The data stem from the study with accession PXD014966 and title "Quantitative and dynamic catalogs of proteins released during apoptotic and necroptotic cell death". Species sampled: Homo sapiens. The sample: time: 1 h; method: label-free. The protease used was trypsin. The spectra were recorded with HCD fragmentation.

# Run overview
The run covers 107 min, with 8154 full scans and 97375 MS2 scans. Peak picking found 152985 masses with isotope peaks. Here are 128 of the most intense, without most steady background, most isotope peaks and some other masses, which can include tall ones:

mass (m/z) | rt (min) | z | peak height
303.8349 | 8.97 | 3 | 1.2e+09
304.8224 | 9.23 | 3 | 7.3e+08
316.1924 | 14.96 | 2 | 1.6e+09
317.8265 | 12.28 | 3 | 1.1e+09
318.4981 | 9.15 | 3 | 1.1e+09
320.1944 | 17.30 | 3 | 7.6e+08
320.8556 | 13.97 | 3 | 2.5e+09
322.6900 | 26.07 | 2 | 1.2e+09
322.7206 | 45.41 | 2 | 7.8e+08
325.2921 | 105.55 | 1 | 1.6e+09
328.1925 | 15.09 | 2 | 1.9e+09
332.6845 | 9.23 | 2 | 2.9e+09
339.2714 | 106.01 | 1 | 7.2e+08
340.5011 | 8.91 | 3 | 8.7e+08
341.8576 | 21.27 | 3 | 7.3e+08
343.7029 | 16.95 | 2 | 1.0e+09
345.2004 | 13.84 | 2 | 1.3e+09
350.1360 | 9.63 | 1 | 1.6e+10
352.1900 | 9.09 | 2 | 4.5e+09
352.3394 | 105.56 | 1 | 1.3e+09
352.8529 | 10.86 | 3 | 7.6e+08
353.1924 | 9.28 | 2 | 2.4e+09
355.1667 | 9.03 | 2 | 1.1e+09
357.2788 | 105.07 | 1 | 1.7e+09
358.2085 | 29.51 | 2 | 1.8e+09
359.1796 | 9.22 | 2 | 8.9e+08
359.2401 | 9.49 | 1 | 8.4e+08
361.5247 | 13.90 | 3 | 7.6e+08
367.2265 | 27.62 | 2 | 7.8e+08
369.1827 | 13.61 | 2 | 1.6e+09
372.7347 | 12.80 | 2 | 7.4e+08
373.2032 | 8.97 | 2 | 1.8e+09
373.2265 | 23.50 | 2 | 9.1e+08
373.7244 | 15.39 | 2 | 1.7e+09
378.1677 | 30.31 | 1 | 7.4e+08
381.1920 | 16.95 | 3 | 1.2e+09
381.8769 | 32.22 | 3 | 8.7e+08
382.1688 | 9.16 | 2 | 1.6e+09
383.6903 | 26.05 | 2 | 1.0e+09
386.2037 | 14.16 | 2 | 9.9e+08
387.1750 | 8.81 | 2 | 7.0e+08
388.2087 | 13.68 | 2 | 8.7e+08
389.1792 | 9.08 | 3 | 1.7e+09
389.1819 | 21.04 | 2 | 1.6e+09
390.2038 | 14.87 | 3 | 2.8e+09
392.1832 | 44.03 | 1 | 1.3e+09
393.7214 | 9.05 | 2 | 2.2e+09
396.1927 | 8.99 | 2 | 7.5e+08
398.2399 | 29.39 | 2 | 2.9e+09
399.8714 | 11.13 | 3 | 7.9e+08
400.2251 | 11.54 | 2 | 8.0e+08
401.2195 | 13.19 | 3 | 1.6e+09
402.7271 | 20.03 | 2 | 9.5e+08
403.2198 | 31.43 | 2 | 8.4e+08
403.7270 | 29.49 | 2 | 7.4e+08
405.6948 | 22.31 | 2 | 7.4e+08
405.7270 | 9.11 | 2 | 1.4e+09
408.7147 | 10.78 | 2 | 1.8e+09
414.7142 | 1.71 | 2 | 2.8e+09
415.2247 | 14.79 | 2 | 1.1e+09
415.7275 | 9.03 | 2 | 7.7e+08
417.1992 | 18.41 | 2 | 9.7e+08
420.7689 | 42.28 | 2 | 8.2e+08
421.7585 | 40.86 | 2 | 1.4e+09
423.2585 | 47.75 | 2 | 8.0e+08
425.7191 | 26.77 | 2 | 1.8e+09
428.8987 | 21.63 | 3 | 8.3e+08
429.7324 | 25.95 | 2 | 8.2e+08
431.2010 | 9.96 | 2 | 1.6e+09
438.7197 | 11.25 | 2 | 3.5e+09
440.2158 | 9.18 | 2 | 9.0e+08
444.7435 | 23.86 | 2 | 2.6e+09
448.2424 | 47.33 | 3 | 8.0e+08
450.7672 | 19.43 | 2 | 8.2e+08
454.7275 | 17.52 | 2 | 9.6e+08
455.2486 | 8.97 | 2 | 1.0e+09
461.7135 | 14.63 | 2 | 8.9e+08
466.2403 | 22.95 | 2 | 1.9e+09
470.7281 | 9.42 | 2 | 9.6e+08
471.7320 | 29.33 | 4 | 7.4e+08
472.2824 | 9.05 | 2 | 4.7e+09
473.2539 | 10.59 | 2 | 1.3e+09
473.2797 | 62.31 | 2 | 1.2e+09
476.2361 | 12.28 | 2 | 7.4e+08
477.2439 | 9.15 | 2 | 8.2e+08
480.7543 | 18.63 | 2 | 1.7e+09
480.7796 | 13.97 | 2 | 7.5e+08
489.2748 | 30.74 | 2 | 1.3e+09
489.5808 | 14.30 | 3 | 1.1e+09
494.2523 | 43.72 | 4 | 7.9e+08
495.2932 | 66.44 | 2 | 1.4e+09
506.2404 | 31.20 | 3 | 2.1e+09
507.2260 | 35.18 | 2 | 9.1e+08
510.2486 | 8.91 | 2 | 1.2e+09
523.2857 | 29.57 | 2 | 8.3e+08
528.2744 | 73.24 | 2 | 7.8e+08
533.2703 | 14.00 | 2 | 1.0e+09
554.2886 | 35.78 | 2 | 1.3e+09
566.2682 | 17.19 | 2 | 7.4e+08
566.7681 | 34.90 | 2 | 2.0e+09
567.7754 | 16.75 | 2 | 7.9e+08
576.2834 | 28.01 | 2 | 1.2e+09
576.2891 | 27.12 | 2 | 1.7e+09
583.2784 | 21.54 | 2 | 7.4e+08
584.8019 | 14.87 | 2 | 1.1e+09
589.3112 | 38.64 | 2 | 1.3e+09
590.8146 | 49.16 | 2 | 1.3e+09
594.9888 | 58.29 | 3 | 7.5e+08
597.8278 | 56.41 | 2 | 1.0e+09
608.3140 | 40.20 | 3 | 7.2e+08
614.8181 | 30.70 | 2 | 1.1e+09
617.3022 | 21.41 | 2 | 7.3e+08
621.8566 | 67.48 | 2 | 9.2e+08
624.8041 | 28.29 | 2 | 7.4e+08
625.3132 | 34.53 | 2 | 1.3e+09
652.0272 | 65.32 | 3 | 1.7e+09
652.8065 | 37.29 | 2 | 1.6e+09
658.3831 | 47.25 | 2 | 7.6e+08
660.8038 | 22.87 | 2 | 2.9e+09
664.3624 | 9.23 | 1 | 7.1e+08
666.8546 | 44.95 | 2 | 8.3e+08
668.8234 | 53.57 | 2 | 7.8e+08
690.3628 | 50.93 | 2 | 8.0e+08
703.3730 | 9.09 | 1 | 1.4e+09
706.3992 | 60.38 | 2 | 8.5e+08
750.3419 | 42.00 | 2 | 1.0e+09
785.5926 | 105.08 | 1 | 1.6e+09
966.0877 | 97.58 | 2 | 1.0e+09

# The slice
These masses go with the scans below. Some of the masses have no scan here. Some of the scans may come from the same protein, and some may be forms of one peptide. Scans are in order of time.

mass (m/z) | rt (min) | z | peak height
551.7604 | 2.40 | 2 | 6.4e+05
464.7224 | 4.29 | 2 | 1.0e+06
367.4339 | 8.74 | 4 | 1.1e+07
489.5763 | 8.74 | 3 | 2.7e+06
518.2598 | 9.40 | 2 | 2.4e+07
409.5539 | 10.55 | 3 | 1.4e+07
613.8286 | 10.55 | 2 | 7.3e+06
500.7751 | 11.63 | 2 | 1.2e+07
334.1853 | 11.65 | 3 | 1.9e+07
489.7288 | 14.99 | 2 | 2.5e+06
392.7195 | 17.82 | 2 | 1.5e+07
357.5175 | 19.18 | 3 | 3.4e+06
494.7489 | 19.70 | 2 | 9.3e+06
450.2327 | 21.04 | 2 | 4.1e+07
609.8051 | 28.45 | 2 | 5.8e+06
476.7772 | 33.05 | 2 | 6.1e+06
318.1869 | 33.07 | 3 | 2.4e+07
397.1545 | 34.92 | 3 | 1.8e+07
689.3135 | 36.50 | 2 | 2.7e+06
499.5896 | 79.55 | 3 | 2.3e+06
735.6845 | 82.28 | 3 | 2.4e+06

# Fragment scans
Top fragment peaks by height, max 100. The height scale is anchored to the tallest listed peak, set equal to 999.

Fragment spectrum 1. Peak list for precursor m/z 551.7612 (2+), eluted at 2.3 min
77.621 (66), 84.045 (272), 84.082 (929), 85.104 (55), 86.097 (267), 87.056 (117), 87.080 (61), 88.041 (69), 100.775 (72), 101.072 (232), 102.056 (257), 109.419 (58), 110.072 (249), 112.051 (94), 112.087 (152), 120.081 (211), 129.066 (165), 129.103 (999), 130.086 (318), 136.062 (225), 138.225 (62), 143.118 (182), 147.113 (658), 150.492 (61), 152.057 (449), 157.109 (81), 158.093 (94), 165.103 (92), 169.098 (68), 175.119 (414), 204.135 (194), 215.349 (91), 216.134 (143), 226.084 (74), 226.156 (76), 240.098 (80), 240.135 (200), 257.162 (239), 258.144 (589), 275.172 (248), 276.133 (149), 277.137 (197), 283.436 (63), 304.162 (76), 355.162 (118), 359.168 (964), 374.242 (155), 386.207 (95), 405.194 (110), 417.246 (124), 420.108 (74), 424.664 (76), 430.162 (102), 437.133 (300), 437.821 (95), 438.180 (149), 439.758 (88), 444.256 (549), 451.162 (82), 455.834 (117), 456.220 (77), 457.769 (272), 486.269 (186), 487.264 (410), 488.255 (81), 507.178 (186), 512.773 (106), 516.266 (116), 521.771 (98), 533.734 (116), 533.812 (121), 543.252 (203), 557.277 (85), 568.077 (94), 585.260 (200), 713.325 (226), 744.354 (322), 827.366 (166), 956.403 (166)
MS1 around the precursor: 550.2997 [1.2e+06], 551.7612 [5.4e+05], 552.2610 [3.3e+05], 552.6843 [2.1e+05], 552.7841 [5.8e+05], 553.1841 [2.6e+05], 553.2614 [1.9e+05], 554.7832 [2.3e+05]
Likeliest peptide: RSDPEQNEK
Probability correct: 99%
Protein: ATPase family AAA domain-containing protein 2 (ATAD2, Q6PL18)
Explained peaks:
129.103 → y1-H2O
359.168 → b3
84.082 → imm. K-NH3
147.113 → y1
258.144 → y2-H2O
744.354 → y6
130.086 → y1-NH3
84.045 → imm. E-H2O
102.056 → imm. E
101.072 → imm. Q
713.325 → b6
543.252 → p-NH3^2
585.260 → b5
956.403 → b8
827.366 → b7
112.087 → imm. R-NH3
355.162 → int. PEQ
87.056 → imm. N
456.220 → b4
88.041 → imm. D

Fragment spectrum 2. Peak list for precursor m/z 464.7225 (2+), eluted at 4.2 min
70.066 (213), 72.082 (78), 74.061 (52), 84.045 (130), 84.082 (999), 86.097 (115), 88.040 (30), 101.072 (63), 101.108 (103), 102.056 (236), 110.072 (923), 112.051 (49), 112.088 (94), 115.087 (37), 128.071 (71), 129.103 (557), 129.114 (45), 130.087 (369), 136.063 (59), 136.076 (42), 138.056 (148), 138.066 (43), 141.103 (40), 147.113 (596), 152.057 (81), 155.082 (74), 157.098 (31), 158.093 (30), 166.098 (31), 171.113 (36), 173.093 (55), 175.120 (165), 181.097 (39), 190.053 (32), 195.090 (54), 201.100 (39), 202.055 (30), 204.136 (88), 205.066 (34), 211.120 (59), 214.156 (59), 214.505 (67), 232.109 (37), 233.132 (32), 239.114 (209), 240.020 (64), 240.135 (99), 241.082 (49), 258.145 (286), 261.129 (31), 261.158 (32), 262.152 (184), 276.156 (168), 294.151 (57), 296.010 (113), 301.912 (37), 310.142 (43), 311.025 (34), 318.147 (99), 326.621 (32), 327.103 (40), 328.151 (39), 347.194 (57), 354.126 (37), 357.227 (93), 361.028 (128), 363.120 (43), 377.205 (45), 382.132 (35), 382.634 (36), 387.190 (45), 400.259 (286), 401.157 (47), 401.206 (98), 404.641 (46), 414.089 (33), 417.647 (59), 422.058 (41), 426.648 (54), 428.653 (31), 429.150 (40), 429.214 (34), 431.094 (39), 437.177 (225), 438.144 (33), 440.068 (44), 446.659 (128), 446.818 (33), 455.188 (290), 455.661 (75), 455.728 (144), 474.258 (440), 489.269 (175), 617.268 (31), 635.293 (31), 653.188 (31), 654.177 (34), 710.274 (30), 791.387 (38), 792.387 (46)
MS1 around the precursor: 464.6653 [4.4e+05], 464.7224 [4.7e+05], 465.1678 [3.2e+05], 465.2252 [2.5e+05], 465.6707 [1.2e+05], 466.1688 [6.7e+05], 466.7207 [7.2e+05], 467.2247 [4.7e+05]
Likeliest peptide: HTTDPTEK
Probability correct: 99%
Protein: Guanine nucleotide exchange factor VAV3 (VAV3, Q9UKW4)
Explained peaks:
84.082 → imm. K-NH3
110.072 → imm. H
147.113 → y1
129.103 → y1-H2O
474.258 → y4
130.087 → y1-NH3
455.188 → b4
258.145 → y2-H2O
102.056 → imm. E
437.177 → b4-H2O
70.066 → imm. P
239.114 → b2
276.156 → y2
84.045 → imm. E-H2O
101.108 → imm. K
318.147 → b6-H2O^2
211.120 → a2
74.061 → imm. T
387.190 → y7-H2O^2
377.205 → y3
310.142 → int. PTE-H2O
328.151 → int. PTE
791.387 → y7
88.040 → imm. D

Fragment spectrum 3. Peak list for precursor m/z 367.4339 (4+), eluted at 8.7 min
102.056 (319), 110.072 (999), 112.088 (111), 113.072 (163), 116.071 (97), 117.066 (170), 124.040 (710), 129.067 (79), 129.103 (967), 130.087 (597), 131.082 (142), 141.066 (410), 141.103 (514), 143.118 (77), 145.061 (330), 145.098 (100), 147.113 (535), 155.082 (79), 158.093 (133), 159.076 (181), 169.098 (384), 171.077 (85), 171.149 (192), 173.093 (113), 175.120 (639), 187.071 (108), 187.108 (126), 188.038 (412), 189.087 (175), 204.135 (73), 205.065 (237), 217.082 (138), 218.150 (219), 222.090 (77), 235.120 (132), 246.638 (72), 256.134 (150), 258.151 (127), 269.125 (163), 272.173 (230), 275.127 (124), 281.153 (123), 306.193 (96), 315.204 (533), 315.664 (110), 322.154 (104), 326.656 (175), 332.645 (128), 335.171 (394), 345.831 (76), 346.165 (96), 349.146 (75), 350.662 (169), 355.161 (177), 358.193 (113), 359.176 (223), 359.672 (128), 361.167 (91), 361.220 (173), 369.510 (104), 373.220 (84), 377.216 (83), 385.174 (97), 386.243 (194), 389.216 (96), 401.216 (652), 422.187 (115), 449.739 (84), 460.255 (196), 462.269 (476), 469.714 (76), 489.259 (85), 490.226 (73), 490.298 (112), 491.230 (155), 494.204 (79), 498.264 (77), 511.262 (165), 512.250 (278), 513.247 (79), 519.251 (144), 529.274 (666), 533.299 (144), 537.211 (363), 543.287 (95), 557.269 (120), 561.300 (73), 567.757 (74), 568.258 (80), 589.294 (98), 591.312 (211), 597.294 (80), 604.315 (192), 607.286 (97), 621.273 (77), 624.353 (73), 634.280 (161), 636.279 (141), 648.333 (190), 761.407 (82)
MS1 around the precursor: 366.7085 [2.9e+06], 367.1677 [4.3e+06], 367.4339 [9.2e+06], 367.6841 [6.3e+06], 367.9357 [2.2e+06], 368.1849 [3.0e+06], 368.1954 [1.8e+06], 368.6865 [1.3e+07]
Likeliest peptide: PASESPHHHTAPAK
Probability correct: 99%
Protein: Cystathionine beta-synthase (CBS, P35520)
Explained peaks:
110.072 → imm. H
129.103 → y1-H2O
130.087 → y1-NH3
147.113 → y1
315.204 → y3
141.103 → a2
169.098 → b2
102.056 → imm. E
218.150 → y2
386.243 → y4
256.134 → b3
422.187 → b8^2
322.154 → int. SPH
385.174 → b4
361.167 → b10^3
489.259 → y9-H2O^2
449.739 → y8^2
761.407 → y7
597.294 → y11-H2O^2
568.258 → b11-H2O^2 13C
498.264 → y9^2
567.757 → b11-H2O^2
624.353 → y6

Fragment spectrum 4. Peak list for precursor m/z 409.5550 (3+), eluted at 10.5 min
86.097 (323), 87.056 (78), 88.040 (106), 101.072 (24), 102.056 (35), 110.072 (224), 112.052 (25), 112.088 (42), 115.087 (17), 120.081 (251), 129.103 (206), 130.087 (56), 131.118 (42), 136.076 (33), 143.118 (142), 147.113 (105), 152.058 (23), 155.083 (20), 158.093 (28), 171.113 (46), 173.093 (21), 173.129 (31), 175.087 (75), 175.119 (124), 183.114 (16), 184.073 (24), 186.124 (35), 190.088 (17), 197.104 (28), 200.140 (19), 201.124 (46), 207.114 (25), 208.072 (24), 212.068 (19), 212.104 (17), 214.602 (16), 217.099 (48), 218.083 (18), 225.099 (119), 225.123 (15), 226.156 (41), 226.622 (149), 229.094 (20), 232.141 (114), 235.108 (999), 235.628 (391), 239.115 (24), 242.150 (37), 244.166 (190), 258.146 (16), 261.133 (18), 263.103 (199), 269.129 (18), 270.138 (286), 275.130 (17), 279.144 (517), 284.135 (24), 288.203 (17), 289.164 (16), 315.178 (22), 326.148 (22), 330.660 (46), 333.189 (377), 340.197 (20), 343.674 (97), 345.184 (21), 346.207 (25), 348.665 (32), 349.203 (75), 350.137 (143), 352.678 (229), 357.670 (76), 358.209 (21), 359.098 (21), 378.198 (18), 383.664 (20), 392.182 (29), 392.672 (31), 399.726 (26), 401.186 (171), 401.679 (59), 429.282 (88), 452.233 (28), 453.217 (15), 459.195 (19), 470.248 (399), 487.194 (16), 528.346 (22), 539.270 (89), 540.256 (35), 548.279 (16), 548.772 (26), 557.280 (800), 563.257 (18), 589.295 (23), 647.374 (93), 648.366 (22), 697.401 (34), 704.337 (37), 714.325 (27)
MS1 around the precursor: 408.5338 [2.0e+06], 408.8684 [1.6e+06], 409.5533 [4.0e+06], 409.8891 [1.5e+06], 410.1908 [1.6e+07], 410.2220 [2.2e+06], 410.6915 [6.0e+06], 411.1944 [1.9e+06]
Likeliest peptide: IQNNDNVGKPK
Probability correct: 99%
Protein: Serine/arginine-rich splicing factor 4 (SRSF4, Q08170)
Explained peaks:
557.280 → y10^2
86.097 → imm. L/I
129.103 → y1-H2O
244.166 → y2
88.040 → imm. D
147.113 → y1
429.282 → y4
87.056 → imm. N
130.087 → y1-NH3
226.156 → y2-H2O
242.150 → b2
548.772 → y10-NH3^2
101.072 → imm. Q
528.346 → y5
548.279 → y10-H2O^2
225.123 → b2-NH3

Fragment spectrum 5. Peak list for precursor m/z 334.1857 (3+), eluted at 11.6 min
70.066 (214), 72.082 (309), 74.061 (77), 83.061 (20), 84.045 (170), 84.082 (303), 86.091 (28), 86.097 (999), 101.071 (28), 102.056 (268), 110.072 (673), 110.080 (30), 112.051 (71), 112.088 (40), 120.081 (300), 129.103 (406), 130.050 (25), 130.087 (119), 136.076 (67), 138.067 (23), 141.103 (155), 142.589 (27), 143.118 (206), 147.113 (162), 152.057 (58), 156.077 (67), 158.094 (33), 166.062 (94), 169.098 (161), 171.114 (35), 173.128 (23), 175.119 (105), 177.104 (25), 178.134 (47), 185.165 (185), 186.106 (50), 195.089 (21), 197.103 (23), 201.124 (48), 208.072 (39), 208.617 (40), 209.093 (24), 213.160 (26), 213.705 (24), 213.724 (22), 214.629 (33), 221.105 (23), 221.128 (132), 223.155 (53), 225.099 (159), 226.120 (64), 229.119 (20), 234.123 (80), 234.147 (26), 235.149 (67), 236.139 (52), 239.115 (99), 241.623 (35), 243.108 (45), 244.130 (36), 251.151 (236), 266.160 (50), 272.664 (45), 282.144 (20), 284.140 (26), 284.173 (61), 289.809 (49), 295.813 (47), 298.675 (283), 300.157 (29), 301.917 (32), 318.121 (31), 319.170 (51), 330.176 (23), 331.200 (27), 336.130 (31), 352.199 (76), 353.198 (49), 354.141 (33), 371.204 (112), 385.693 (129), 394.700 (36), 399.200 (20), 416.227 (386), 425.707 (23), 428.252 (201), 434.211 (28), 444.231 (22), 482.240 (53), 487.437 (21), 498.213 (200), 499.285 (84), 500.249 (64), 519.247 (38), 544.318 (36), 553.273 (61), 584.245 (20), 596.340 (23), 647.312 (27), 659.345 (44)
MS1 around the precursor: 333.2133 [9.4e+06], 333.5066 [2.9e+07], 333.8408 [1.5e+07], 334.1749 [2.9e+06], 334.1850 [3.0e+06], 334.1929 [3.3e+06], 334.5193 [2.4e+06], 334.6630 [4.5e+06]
Likeliest peptide: LVEDKPGSR
Probability correct: 99%
Protein: Serine/arginine-rich splicing factor 4 (SRSF4, Q08170)
Explained peaks:
86.097 → imm. L/I
416.227 → y4
72.082 → imm. V
84.082 → imm. K-NH3
102.056 → imm. E
70.066 → imm. P
185.165 → a2
84.045 → imm. E-H2O
385.693 → y7-H2O^2
175.119 → y1
319.170 → y3
272.664 → y5^2
659.345 → y6
112.088 → imm. R-NH3
208.617 → y4^2
544.318 → y5
394.700 → y7^2
158.094 → y1-NH3
213.160 → b2
330.176 → y6^2
444.231 → y8^2
399.200 → y4-NH3

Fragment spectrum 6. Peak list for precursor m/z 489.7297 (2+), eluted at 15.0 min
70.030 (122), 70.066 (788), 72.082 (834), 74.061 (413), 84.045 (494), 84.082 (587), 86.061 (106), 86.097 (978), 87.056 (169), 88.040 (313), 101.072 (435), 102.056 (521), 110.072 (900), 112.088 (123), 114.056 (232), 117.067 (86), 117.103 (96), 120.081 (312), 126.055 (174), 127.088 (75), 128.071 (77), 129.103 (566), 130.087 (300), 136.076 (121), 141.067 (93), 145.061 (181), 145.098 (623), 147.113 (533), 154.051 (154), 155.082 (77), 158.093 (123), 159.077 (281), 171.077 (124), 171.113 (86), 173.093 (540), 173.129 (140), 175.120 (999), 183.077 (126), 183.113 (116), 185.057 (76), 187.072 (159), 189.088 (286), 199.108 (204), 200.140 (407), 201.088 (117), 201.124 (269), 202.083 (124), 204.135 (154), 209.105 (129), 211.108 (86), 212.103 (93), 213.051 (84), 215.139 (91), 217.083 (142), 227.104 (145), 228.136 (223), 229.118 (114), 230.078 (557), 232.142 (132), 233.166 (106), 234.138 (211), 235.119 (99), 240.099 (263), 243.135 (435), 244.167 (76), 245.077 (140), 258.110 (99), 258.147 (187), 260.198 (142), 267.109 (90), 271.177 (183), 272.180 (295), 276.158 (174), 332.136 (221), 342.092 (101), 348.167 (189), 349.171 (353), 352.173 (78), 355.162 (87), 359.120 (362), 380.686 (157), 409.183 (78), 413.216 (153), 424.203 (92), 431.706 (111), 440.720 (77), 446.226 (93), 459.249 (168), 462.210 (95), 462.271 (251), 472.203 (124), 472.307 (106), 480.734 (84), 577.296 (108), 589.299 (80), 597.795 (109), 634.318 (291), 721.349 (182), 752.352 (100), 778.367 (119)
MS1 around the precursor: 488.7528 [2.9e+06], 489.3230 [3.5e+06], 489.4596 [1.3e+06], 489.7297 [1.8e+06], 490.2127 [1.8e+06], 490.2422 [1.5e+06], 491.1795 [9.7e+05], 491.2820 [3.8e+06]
Likeliest peptide: (ac)-ASGSGDSVTR
Probability correct: 99%
Protein: Symplekin (SYMPK, Q92797)
Explained peaks:
175.120 → y1
72.082 → imm. V
173.093 → a2
74.061 → imm. T
88.040 → imm. D
634.318 → y6
240.099 → b3-H2O
462.271 → y4
114.056 → b1
721.349 → y7
380.686 → y8-H2O^2
183.077 → b2-H2O
202.083 → int. GSG
112.088 → imm. R-NH3
158.093 → y1-NH3
778.367 → y8
201.088 → b2
577.296 → y5
86.061 → a1
258.110 → b3
424.203 → y9-H2O^2
352.173 → y7-H2O^2

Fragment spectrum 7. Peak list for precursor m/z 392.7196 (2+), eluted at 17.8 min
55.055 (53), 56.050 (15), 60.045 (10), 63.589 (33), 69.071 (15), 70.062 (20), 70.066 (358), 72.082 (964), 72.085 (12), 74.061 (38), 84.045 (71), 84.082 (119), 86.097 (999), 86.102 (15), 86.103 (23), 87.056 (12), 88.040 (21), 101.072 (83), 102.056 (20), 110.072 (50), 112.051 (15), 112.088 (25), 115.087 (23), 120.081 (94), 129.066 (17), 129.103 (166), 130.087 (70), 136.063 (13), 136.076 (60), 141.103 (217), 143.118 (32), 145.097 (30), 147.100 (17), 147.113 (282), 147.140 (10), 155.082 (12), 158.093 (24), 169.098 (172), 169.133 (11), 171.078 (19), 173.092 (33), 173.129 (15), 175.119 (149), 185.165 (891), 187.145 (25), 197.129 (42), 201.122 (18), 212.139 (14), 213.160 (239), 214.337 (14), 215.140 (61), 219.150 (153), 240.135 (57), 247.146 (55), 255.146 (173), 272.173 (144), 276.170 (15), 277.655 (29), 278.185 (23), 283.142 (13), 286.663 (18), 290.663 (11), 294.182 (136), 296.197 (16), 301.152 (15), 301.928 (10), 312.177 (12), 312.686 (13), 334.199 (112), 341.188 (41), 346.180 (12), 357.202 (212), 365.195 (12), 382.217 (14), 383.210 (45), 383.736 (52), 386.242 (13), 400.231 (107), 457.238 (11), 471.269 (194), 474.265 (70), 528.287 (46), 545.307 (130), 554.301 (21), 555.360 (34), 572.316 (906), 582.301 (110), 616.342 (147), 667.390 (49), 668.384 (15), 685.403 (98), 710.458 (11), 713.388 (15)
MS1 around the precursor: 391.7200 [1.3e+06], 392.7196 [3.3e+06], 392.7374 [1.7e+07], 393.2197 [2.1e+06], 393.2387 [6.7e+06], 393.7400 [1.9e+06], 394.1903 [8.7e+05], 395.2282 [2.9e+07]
Likeliest peptide: APAAGLER
Probability correct: 95%
Protein: RAS protein activator like-3 (RASAL3, Q86YV0)
Explained peaks:
86.097 → imm. L/I
70.066 → imm. P
141.103 → a2
357.202 → y7^2
169.098 → b2
175.119 → y1
616.342 → y6
545.307 → y5
84.045 → imm. E-H2O
474.265 → y4
240.135 → b3
112.088 → imm. R-NH3
158.093 → y1-NH3
102.056 → imm. E
212.139 → a3
457.238 → y4-NH3

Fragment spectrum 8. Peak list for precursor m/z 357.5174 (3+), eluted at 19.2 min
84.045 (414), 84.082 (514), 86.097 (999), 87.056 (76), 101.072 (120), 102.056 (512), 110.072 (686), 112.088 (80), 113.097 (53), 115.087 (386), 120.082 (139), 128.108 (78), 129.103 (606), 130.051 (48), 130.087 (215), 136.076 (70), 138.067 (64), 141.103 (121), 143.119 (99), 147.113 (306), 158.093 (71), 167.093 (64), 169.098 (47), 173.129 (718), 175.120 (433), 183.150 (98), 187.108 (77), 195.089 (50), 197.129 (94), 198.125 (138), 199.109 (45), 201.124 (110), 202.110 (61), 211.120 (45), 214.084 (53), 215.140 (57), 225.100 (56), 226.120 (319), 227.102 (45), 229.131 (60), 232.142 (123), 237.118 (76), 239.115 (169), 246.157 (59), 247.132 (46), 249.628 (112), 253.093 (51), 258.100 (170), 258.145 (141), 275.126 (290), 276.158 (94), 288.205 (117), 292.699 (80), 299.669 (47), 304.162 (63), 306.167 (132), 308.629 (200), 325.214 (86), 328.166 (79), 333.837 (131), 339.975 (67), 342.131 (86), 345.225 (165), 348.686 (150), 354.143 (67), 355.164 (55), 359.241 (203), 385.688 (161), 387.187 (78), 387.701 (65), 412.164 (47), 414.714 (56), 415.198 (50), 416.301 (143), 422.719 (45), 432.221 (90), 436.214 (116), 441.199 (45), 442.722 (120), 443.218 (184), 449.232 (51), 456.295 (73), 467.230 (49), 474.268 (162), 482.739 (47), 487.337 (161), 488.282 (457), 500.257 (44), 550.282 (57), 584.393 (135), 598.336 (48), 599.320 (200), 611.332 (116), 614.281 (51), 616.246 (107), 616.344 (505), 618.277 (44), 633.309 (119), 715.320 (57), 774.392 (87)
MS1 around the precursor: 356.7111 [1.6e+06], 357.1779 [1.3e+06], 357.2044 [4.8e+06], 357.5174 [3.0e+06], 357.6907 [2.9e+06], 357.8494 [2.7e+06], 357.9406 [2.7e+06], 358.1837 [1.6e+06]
Likeliest peptide: APQYHEIGR
Probability correct: 99%
Protein: Sodium bicarbonate cotransporter 3 (SLC4A7, Q9Y6M7)
Explained peaks:
86.097 → imm. L/I
110.072 → imm. H
102.056 → imm. E
175.120 → y1
84.045 → imm. E-H2O
443.218 → y7-NH3^2
345.225 → y3
474.268 → y4
306.167 → y5^2
232.142 → y2
141.103 → a2
101.072 → imm. Q
442.722 → y7-H2O^2
611.332 → y5
774.392 → y6
112.088 → imm. R-NH3
158.093 → y1-NH3
136.076 → imm. Y
387.701 → y6^2
169.098 → b2
500.257 → y8^2
Probable co-eluting peptide: HHPEDVEPALRK/4 at m/z 357.69, with y1 147.113, b2 275.126, y3 416.301, y4 487.337, y5 584.393, b5 616.246, b6 715.320

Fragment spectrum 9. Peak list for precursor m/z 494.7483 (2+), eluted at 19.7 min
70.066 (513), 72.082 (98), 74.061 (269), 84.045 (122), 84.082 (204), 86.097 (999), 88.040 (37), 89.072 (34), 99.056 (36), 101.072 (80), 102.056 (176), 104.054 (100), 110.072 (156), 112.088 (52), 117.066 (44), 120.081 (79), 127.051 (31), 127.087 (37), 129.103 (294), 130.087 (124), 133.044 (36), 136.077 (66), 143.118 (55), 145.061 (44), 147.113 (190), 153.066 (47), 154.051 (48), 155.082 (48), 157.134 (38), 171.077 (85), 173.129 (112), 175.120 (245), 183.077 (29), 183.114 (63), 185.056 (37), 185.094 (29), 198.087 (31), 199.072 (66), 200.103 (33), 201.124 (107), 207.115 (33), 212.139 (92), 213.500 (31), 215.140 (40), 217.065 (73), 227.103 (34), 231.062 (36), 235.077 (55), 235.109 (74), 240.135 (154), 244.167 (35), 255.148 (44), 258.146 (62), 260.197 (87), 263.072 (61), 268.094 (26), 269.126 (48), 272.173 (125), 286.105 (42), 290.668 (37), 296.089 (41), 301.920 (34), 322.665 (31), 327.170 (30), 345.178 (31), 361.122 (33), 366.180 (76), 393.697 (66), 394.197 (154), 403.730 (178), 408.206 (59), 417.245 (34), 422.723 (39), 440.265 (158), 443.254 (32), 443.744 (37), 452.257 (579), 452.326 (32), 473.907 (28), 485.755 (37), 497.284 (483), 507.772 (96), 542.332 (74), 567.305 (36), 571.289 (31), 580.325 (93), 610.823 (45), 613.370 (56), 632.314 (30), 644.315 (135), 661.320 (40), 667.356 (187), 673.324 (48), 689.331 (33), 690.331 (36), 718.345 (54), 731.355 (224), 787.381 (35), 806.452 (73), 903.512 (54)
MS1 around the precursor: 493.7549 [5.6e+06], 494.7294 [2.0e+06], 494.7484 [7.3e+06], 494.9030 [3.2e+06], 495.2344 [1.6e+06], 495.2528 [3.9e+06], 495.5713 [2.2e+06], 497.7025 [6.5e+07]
Likeliest peptide: GSLSM(ox)GPAPR
Probability correct: 99%
Protein: RAS protein activator like-3 (RASAL3, Q86YV0)
Explained peaks:
86.097 → imm. L/I
70.066 → imm. P
497.284 → y5
175.120 → y1
731.355 → y7
667.356 → y7-CH4SO
440.265 → y4
240.135 → b3-H2O
644.315 → y6
272.173 → y2
104.054 → imm. M
580.325 → y6-CH4SO
366.180 → y7^2
258.146 → b3
112.088 → imm. R-NH3
145.061 → b2
117.066 → a2
255.148 → y2-NH3
422.723 → y8^2
322.665 → y6^2
345.178 → b4
127.051 → b2-H2O
327.170 → b4-H2O

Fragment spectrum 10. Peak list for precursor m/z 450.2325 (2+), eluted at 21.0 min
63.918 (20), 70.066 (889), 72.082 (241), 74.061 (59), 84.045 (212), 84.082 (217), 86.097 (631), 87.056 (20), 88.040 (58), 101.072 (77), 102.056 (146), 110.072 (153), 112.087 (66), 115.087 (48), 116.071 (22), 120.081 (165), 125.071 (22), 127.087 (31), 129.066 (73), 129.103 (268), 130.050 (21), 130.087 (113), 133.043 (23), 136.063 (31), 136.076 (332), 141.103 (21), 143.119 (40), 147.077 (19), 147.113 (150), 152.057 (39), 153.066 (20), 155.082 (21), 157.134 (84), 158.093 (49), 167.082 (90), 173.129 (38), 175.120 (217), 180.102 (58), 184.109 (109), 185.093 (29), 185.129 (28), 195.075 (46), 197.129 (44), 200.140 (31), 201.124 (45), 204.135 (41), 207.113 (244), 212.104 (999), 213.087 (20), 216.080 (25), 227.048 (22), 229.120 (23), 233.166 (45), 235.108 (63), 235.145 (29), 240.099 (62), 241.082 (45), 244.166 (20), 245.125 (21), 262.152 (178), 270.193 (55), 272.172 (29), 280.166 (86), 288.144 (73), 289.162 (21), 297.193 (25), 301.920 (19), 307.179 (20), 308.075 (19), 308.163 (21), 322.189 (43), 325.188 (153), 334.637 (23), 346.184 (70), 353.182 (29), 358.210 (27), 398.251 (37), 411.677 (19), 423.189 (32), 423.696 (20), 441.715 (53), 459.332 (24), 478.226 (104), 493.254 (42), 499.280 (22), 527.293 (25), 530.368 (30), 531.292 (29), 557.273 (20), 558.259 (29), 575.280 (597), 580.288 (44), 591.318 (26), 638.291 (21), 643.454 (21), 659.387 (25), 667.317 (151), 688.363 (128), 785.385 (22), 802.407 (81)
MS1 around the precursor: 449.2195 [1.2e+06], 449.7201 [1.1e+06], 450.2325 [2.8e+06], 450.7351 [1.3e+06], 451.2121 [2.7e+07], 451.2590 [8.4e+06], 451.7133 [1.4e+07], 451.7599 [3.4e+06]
Likeliest peptide: PNLPSESR
Probability correct: 99%
Protein: Serine/arginine-rich splicing factor 4 (SRSF4, Q08170)
Explained peaks:
212.104 → b2
70.066 → imm. P
86.097 → imm. L/I
575.280 → y5
175.120 → y1
84.045 → imm. E-H2O
262.152 → y2
325.188 → b3
102.056 → imm. E
688.363 → y6
184.109 → a2
478.226 → y4
167.082 → int. PS-H2O
802.407 → y7
288.144 → y5^2
112.087 → imm. R-NH3
158.093 → y1-NH3
195.075 → b2-NH3
558.259 → y5-NH3
185.093 → int. PS
297.193 → a3
785.385 → y7-NH3
308.163 → b3-NH3
245.125 → y2-NH3
307.179 → b3-H2O
87.056 → imm. N
557.273 → y5-H2O

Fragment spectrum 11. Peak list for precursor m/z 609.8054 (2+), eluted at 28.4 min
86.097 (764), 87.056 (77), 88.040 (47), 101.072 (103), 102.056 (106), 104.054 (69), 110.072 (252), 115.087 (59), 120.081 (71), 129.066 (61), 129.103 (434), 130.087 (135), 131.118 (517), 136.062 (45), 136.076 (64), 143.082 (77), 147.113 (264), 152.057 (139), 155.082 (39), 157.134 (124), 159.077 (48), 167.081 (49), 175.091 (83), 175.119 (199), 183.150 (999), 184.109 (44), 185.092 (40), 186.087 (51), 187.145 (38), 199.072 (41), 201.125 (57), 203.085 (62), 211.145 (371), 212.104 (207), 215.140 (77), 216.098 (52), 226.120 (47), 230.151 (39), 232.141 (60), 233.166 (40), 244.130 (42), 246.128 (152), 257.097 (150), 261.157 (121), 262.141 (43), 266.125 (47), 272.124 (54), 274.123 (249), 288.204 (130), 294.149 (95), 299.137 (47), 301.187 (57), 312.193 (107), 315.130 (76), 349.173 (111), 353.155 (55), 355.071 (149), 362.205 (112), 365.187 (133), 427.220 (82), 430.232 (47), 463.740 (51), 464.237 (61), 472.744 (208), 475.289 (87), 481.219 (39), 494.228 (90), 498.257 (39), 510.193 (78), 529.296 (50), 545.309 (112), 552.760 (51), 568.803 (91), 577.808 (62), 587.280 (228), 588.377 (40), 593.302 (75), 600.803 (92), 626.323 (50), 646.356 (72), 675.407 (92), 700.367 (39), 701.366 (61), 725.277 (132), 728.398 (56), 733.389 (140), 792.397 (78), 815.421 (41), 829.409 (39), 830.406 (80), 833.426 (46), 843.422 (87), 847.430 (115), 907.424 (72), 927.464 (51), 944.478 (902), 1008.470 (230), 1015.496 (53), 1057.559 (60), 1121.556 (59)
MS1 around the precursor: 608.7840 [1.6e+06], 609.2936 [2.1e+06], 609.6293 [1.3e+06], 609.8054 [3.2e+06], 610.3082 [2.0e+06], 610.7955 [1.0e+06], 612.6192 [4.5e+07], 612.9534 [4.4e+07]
Likeliest peptide: PLTDAQVEAM(ox)K
Probability correct: 99%
Protein: Symplekin (SYMPK, Q92797)
Explained peaks:
183.150 → a2
944.478 → y9-CH4SO
86.097 → imm. L/I
129.103 → y1-H2O
211.145 → b2
147.113 → y1
1008.470 → y9
130.087 → y1-NH3
365.187 → y3
312.193 → b3
102.056 → imm. E
101.072 → imm. Q
294.149 → y2
600.803 → p-H2O^2
494.228 → y4
843.422 → y8-CH4SO
427.220 → b4
792.397 → y7
315.130 → int. DAQ
593.302 → y5
907.424 → y8
104.054 → imm. M
577.808 → p-CH4SO^2
1057.559 → y10-CH4SO
1121.556 → y10
301.187 → y3-CH4SO
728.398 → y7-CH4SO
529.296 → y5-CH4SO
626.323 → b6
88.040 → imm. D
430.232 → y4-CH4SO
498.257 → b5
230.151 → y2-CH4SO

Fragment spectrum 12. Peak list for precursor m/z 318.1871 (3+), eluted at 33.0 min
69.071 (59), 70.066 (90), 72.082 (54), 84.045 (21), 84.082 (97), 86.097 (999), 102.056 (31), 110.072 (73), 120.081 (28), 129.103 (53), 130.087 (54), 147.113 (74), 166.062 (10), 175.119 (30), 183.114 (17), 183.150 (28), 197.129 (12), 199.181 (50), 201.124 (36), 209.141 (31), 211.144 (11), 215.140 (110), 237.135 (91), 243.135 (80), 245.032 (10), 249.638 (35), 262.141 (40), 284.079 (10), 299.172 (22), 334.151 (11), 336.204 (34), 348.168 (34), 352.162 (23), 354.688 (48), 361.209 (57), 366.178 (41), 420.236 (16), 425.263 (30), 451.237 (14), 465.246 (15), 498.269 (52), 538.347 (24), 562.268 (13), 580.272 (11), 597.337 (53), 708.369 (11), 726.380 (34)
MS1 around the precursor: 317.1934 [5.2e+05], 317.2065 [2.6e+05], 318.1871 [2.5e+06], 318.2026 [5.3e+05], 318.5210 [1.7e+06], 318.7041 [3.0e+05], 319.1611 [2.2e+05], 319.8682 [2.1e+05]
Likeliest peptide: ILEVHVDK
Probability correct: 99%
Protein: DnaJ homolog subfamily A member 2 (DNAJA2, O60884)
Explained peaks:
86.097 → imm. L/I
215.140 → int. LE-CO
84.082 → imm. K-NH3
237.135 → int. VH
243.135 → int. LE
147.113 → y1
110.072 → imm. H
361.209 → y3
130.087 → y1-NH3
72.082 → imm. V
129.103 → y1-H2O
597.337 → y5
498.269 → y4
199.181 → a2
354.688 → y6-H2O^2
366.178 → int. EVH
262.141 → y2
249.638 → y4^2
348.168 → int. EVH-H2O
726.380 → y6
336.204 → int. VHV
209.141 → int. VH-CO
102.056 → imm. E
352.162 → int. HVD
299.172 → y5^2
84.045 → imm. E-H2O
420.236 → y7^2
465.246 → int. EVHV
708.369 → y6-H2O

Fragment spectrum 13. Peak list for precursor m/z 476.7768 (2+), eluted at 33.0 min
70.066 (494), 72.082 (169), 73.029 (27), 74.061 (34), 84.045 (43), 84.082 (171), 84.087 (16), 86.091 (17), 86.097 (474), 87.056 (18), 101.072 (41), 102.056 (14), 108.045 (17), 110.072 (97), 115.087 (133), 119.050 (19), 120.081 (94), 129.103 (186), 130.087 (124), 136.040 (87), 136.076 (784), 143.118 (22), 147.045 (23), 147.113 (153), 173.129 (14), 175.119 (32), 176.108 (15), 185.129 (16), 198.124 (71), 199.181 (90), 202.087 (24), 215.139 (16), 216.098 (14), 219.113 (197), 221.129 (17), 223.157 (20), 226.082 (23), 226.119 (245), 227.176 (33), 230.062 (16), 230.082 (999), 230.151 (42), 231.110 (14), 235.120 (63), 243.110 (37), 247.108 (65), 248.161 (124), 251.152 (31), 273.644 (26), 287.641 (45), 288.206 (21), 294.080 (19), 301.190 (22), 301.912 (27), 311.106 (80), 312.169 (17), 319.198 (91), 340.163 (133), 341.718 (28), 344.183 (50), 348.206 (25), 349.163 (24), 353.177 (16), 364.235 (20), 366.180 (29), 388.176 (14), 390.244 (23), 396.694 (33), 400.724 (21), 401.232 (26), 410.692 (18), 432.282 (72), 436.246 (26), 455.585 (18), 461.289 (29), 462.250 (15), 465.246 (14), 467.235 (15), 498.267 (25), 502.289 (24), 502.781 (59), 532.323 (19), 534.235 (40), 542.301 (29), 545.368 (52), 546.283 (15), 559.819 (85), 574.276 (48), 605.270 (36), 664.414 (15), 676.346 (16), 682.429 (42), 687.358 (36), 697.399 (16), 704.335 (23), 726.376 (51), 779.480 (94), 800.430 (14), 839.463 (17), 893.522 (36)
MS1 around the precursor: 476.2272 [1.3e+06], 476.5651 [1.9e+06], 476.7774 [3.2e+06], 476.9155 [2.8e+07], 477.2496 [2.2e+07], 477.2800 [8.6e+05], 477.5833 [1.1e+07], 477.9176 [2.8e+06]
The same neutral mass as scan 12, in a different charge state and at about the same time. Recurring here: scan 12's y1, y4 and y6.
Likeliest peptide: ILEVHVDK
Probability correct: 90%
Protein: DnaJ homolog subfamily A member 2 (DNAJA2, O60884)
Explained peaks:
86.097 → imm. L/I
129.103 → y1-H2O
84.082 → imm. K-NH3
72.082 → imm. V
147.113 → y1
130.087 → y1-NH3
110.072 → imm. H
199.181 → a2
726.376 → y6
344.183 → y3-NH3
84.045 → imm. E-H2O
227.176 → b2
498.267 → y4
839.463 → y7
102.056 → imm. E
Probable co-eluting peptide: YM(ox)PQNPHIIATK/3 at m/z 476.92, with y2 248.161, b2 311.106, y3 319.198, y4 432.282, y5 545.368, y6 682.429, y7 779.480, y8 893.522

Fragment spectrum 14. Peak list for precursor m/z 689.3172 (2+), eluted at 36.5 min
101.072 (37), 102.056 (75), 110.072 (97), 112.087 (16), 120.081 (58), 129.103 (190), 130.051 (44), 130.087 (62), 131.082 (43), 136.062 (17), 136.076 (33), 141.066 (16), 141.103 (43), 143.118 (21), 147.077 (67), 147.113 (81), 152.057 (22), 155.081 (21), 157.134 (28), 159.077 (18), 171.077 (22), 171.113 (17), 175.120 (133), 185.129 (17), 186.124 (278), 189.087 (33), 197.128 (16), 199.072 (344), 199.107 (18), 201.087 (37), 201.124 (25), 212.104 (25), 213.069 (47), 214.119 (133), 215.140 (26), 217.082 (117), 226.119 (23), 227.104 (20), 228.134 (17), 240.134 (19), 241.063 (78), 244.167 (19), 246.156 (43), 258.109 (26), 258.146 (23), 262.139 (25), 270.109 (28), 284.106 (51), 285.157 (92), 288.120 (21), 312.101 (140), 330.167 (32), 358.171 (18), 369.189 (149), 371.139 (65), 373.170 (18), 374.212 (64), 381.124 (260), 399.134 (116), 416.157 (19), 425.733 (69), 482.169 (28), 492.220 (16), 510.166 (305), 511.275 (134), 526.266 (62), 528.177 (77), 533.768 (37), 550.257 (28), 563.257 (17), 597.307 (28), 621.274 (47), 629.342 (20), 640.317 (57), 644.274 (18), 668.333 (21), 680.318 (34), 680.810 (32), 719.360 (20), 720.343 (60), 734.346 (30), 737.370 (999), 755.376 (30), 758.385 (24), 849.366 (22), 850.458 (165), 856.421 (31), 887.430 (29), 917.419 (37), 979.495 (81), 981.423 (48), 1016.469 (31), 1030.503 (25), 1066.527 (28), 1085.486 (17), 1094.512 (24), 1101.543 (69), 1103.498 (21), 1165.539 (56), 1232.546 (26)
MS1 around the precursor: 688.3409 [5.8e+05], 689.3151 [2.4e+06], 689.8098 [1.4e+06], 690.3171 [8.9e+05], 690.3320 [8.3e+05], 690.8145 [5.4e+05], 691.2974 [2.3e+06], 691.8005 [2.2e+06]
Likeliest peptide: C(pyrocam)PASELPEHQAR
Probability correct: 75%
Alternatives: something unlisted 25%
Protein: RAS protein activator like-3 (RASAL3, Q86YV0), if the peptide is right
Explained peaks:
737.370 → y6
199.072 → int. SE-H2O
510.166 → b5-H2O
381.124 → b4-H2O
850.458 → y7
369.189 → y6^2
312.101 → b3
511.275 → y4
175.120 → y1
217.082 → int. SE
399.134 → b4
110.072 → imm. H
979.495 → y8
241.063 → b2
528.177 → b5
102.056 → imm. E
425.733 → y7^2
371.139 → a4
374.212 → y3
720.343 → y6-NH3
640.317 → y5
284.106 → a3
213.069 → a2
246.156 → y2
131.082 → int. AS-CO
101.072 → imm. Q
533.768 → y9^2
680.318 → p-H2O^2
189.087 → int. SE-CO
680.810 → p-NH3^2
330.167 → int. SEL
1066.527 → y9
270.109 → int. ASE-H2O
288.120 → int. ASE
227.104 → int. PE
719.360 → y6-H2O
159.077 → int. AS
199.107 → int. PE-CO
563.257 → int. PEHQA
141.066 → int. AS-H2O
112.087 → imm. R-NH3
492.220 → int. PEHQ

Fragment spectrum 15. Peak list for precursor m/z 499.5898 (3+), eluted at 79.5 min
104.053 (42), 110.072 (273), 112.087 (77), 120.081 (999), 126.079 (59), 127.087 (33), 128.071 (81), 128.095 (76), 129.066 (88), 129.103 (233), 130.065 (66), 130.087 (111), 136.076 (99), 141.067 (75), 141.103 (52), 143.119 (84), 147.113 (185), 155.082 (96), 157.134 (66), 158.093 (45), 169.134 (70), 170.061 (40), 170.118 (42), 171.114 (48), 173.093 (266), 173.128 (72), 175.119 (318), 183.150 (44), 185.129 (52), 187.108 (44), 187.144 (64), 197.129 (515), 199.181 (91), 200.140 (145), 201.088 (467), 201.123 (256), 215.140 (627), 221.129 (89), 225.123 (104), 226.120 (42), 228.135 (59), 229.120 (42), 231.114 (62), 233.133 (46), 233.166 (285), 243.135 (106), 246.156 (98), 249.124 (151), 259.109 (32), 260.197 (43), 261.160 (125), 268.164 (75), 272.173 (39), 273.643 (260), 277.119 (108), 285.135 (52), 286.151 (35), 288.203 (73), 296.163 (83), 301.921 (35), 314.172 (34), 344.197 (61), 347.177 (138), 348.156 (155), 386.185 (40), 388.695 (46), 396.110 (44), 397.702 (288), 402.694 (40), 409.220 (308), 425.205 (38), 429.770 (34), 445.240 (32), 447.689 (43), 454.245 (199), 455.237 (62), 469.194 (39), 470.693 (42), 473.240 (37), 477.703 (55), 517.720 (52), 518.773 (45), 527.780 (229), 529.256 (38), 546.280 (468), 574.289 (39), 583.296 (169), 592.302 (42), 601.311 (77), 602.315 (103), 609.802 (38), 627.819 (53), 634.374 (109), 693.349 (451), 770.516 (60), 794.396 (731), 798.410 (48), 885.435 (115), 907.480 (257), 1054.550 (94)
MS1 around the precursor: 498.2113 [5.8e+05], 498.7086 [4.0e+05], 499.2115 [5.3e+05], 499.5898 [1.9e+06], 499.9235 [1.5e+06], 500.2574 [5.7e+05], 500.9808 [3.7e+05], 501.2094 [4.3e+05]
Likeliest peptide: ELAEFLTFHYAR
Probability correct: 99%
Protein: RAS protein activator like-3 (RASAL3, Q86YV0)
Explained peaks:
120.081 → imm. F
794.396 → y6
215.140 → a2
546.280 → y4
201.088 → int. AE
693.349 → y5
175.119 → y1
409.220 → y3
397.702 → y6^2
233.166 → int. FL-CO
110.072 → imm. H
173.093 → int. AE-CO
273.643 → y4^2
907.480 → y7
527.780 → y8^2
454.245 → y7^2
583.296 → y9-H2O^2
348.156 → int. AEF
249.124 → int. TF
347.177 → y5^2
261.160 → int. FL
277.119 → int. EF
243.135 → b2
225.123 → b2-H2O
136.076 → imm. Y
246.156 → y2
1054.550 → y8
221.129 → int. TF-CO
296.163 → b3-H2O
112.087 → imm. R-NH3
157.134 → int. LA-CO
231.114 → int. TF-H2O
627.819 → y10^2
285.135 → int. FH
185.129 → int. LA
388.695 → y6-H2O^2
518.773 → y8-H2O^2
158.093 → y1-NH3
592.302 → y9^2
386.185 → int. TFH
529.256 → y4-NH3
425.205 → b4-H2O
314.172 → b3
259.109 → int. EF-H2O
445.240 → y7-H2O^2

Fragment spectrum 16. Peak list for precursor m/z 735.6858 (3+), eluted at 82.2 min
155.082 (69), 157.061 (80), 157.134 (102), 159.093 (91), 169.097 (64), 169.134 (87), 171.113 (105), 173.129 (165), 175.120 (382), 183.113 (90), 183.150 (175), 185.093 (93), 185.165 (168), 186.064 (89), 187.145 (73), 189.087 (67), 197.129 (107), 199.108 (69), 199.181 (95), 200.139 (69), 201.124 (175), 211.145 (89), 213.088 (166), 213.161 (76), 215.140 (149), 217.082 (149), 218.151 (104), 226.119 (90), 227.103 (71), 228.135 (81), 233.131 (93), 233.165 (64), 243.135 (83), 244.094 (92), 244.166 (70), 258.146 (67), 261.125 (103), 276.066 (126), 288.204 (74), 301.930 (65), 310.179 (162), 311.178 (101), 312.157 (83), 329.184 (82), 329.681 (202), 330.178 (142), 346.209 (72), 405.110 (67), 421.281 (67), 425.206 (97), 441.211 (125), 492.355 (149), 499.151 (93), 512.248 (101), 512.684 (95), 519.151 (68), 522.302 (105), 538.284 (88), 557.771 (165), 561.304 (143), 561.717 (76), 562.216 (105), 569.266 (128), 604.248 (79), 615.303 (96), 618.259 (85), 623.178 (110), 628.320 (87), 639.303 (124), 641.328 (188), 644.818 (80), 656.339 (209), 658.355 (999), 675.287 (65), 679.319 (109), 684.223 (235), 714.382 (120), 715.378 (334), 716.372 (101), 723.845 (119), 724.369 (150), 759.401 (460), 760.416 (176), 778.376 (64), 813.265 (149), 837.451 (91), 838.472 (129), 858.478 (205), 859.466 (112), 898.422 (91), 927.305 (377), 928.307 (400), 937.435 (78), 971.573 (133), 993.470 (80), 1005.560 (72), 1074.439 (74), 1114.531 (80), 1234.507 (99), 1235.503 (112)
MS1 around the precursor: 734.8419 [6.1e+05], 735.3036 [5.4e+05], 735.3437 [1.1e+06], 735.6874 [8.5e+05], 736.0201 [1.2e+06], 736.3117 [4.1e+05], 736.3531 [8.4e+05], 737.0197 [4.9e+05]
Likeliest peptide: AAYPDLENPPLLVTPSQQAK + an iron(III) ion in place of three protons (+52.911 Da) (site open)
Probability correct: 90%
Protein: Arginine--tRNA ligase, cytoplasmic (RARS1, P54136)
Explained peaks:
658.355 → y6
759.401 → y7
928.307 → b8 13C
927.305 → b8
684.223 → b6
858.478 → y8
329.681 → y6^2
641.328 → y6-NH3
201.124 → y2-NH3
813.265 → b7
561.304 → y5
441.211 → int. PSQQ
1235.503 → b11 13C
218.151 → y2
512.248 → int. PSQQA
1234.507 → b11
329.184 → y3-NH3
346.209 → y3
200.139 → y2-H2O
421.281 → int. PPLL

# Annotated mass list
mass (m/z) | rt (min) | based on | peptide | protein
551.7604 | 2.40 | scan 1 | RSDPEQNEK | ATAD2
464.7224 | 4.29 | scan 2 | HTTDPTEK | VAV3
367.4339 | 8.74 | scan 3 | PASESPHHHTAPAK | CBS
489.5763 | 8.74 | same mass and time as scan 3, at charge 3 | PASESPHHHTAPAK | CBS
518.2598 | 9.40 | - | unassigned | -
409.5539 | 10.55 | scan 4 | IQNNDNVGKPK | SRSF4
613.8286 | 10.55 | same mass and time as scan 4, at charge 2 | IQNNDNVGKPK | SRSF4
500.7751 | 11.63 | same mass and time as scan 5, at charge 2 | LVEDKPGSR | SRSF4
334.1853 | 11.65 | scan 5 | LVEDKPGSR | SRSF4
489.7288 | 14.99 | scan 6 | (ac)-ASGSGDSVTR | SYMPK
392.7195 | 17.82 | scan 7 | APAAGLER | RASAL3
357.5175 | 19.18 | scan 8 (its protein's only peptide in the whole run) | APQYHEIGR | SLC4A7 (rests on one peptide)
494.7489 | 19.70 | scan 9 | GSLSM(ox)GPAPR | RASAL3
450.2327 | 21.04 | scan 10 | PNLPSESR | SRSF4
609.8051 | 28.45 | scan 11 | PLTDAQVEAM(ox)K | SYMPK
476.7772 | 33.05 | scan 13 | ILEVHVDK | DNAJA2
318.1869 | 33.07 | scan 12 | ILEVHVDK | DNAJA2
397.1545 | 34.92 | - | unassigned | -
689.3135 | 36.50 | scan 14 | C(pyrocam)PASELPEHQAR (uncertain) | RASAL3, if the peptide is right
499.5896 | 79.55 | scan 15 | ELAEFLTFHYAR | RASAL3
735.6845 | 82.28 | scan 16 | AAYPDLENPPLLVTPSQQAK with an iron(III) ion in place of three protons (+52.911 Da); the site is not settled | RARS1

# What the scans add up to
- Scans 4, 5 and 10: 3 peptides of Serine/arginine-rich splicing factor 4 (SRSF4, Q08170). These scans cover residues 172-180, 277-287 and 452-459 of its 494 residues.
- Scans 6 and 11: 2 peptides of Symplekin (SYMPK, Q92797). These scans cover residues 2-11 and 552-562 of its 1274 residues.
- Scans 7, 9 and 15: 3 peptides of RAS protein activator like-3 (RASAL3, Q86YV0). These scans cover residues 395-402, 434-445 and 840-849 of its 1011 residues. Scan 14 may belong here too.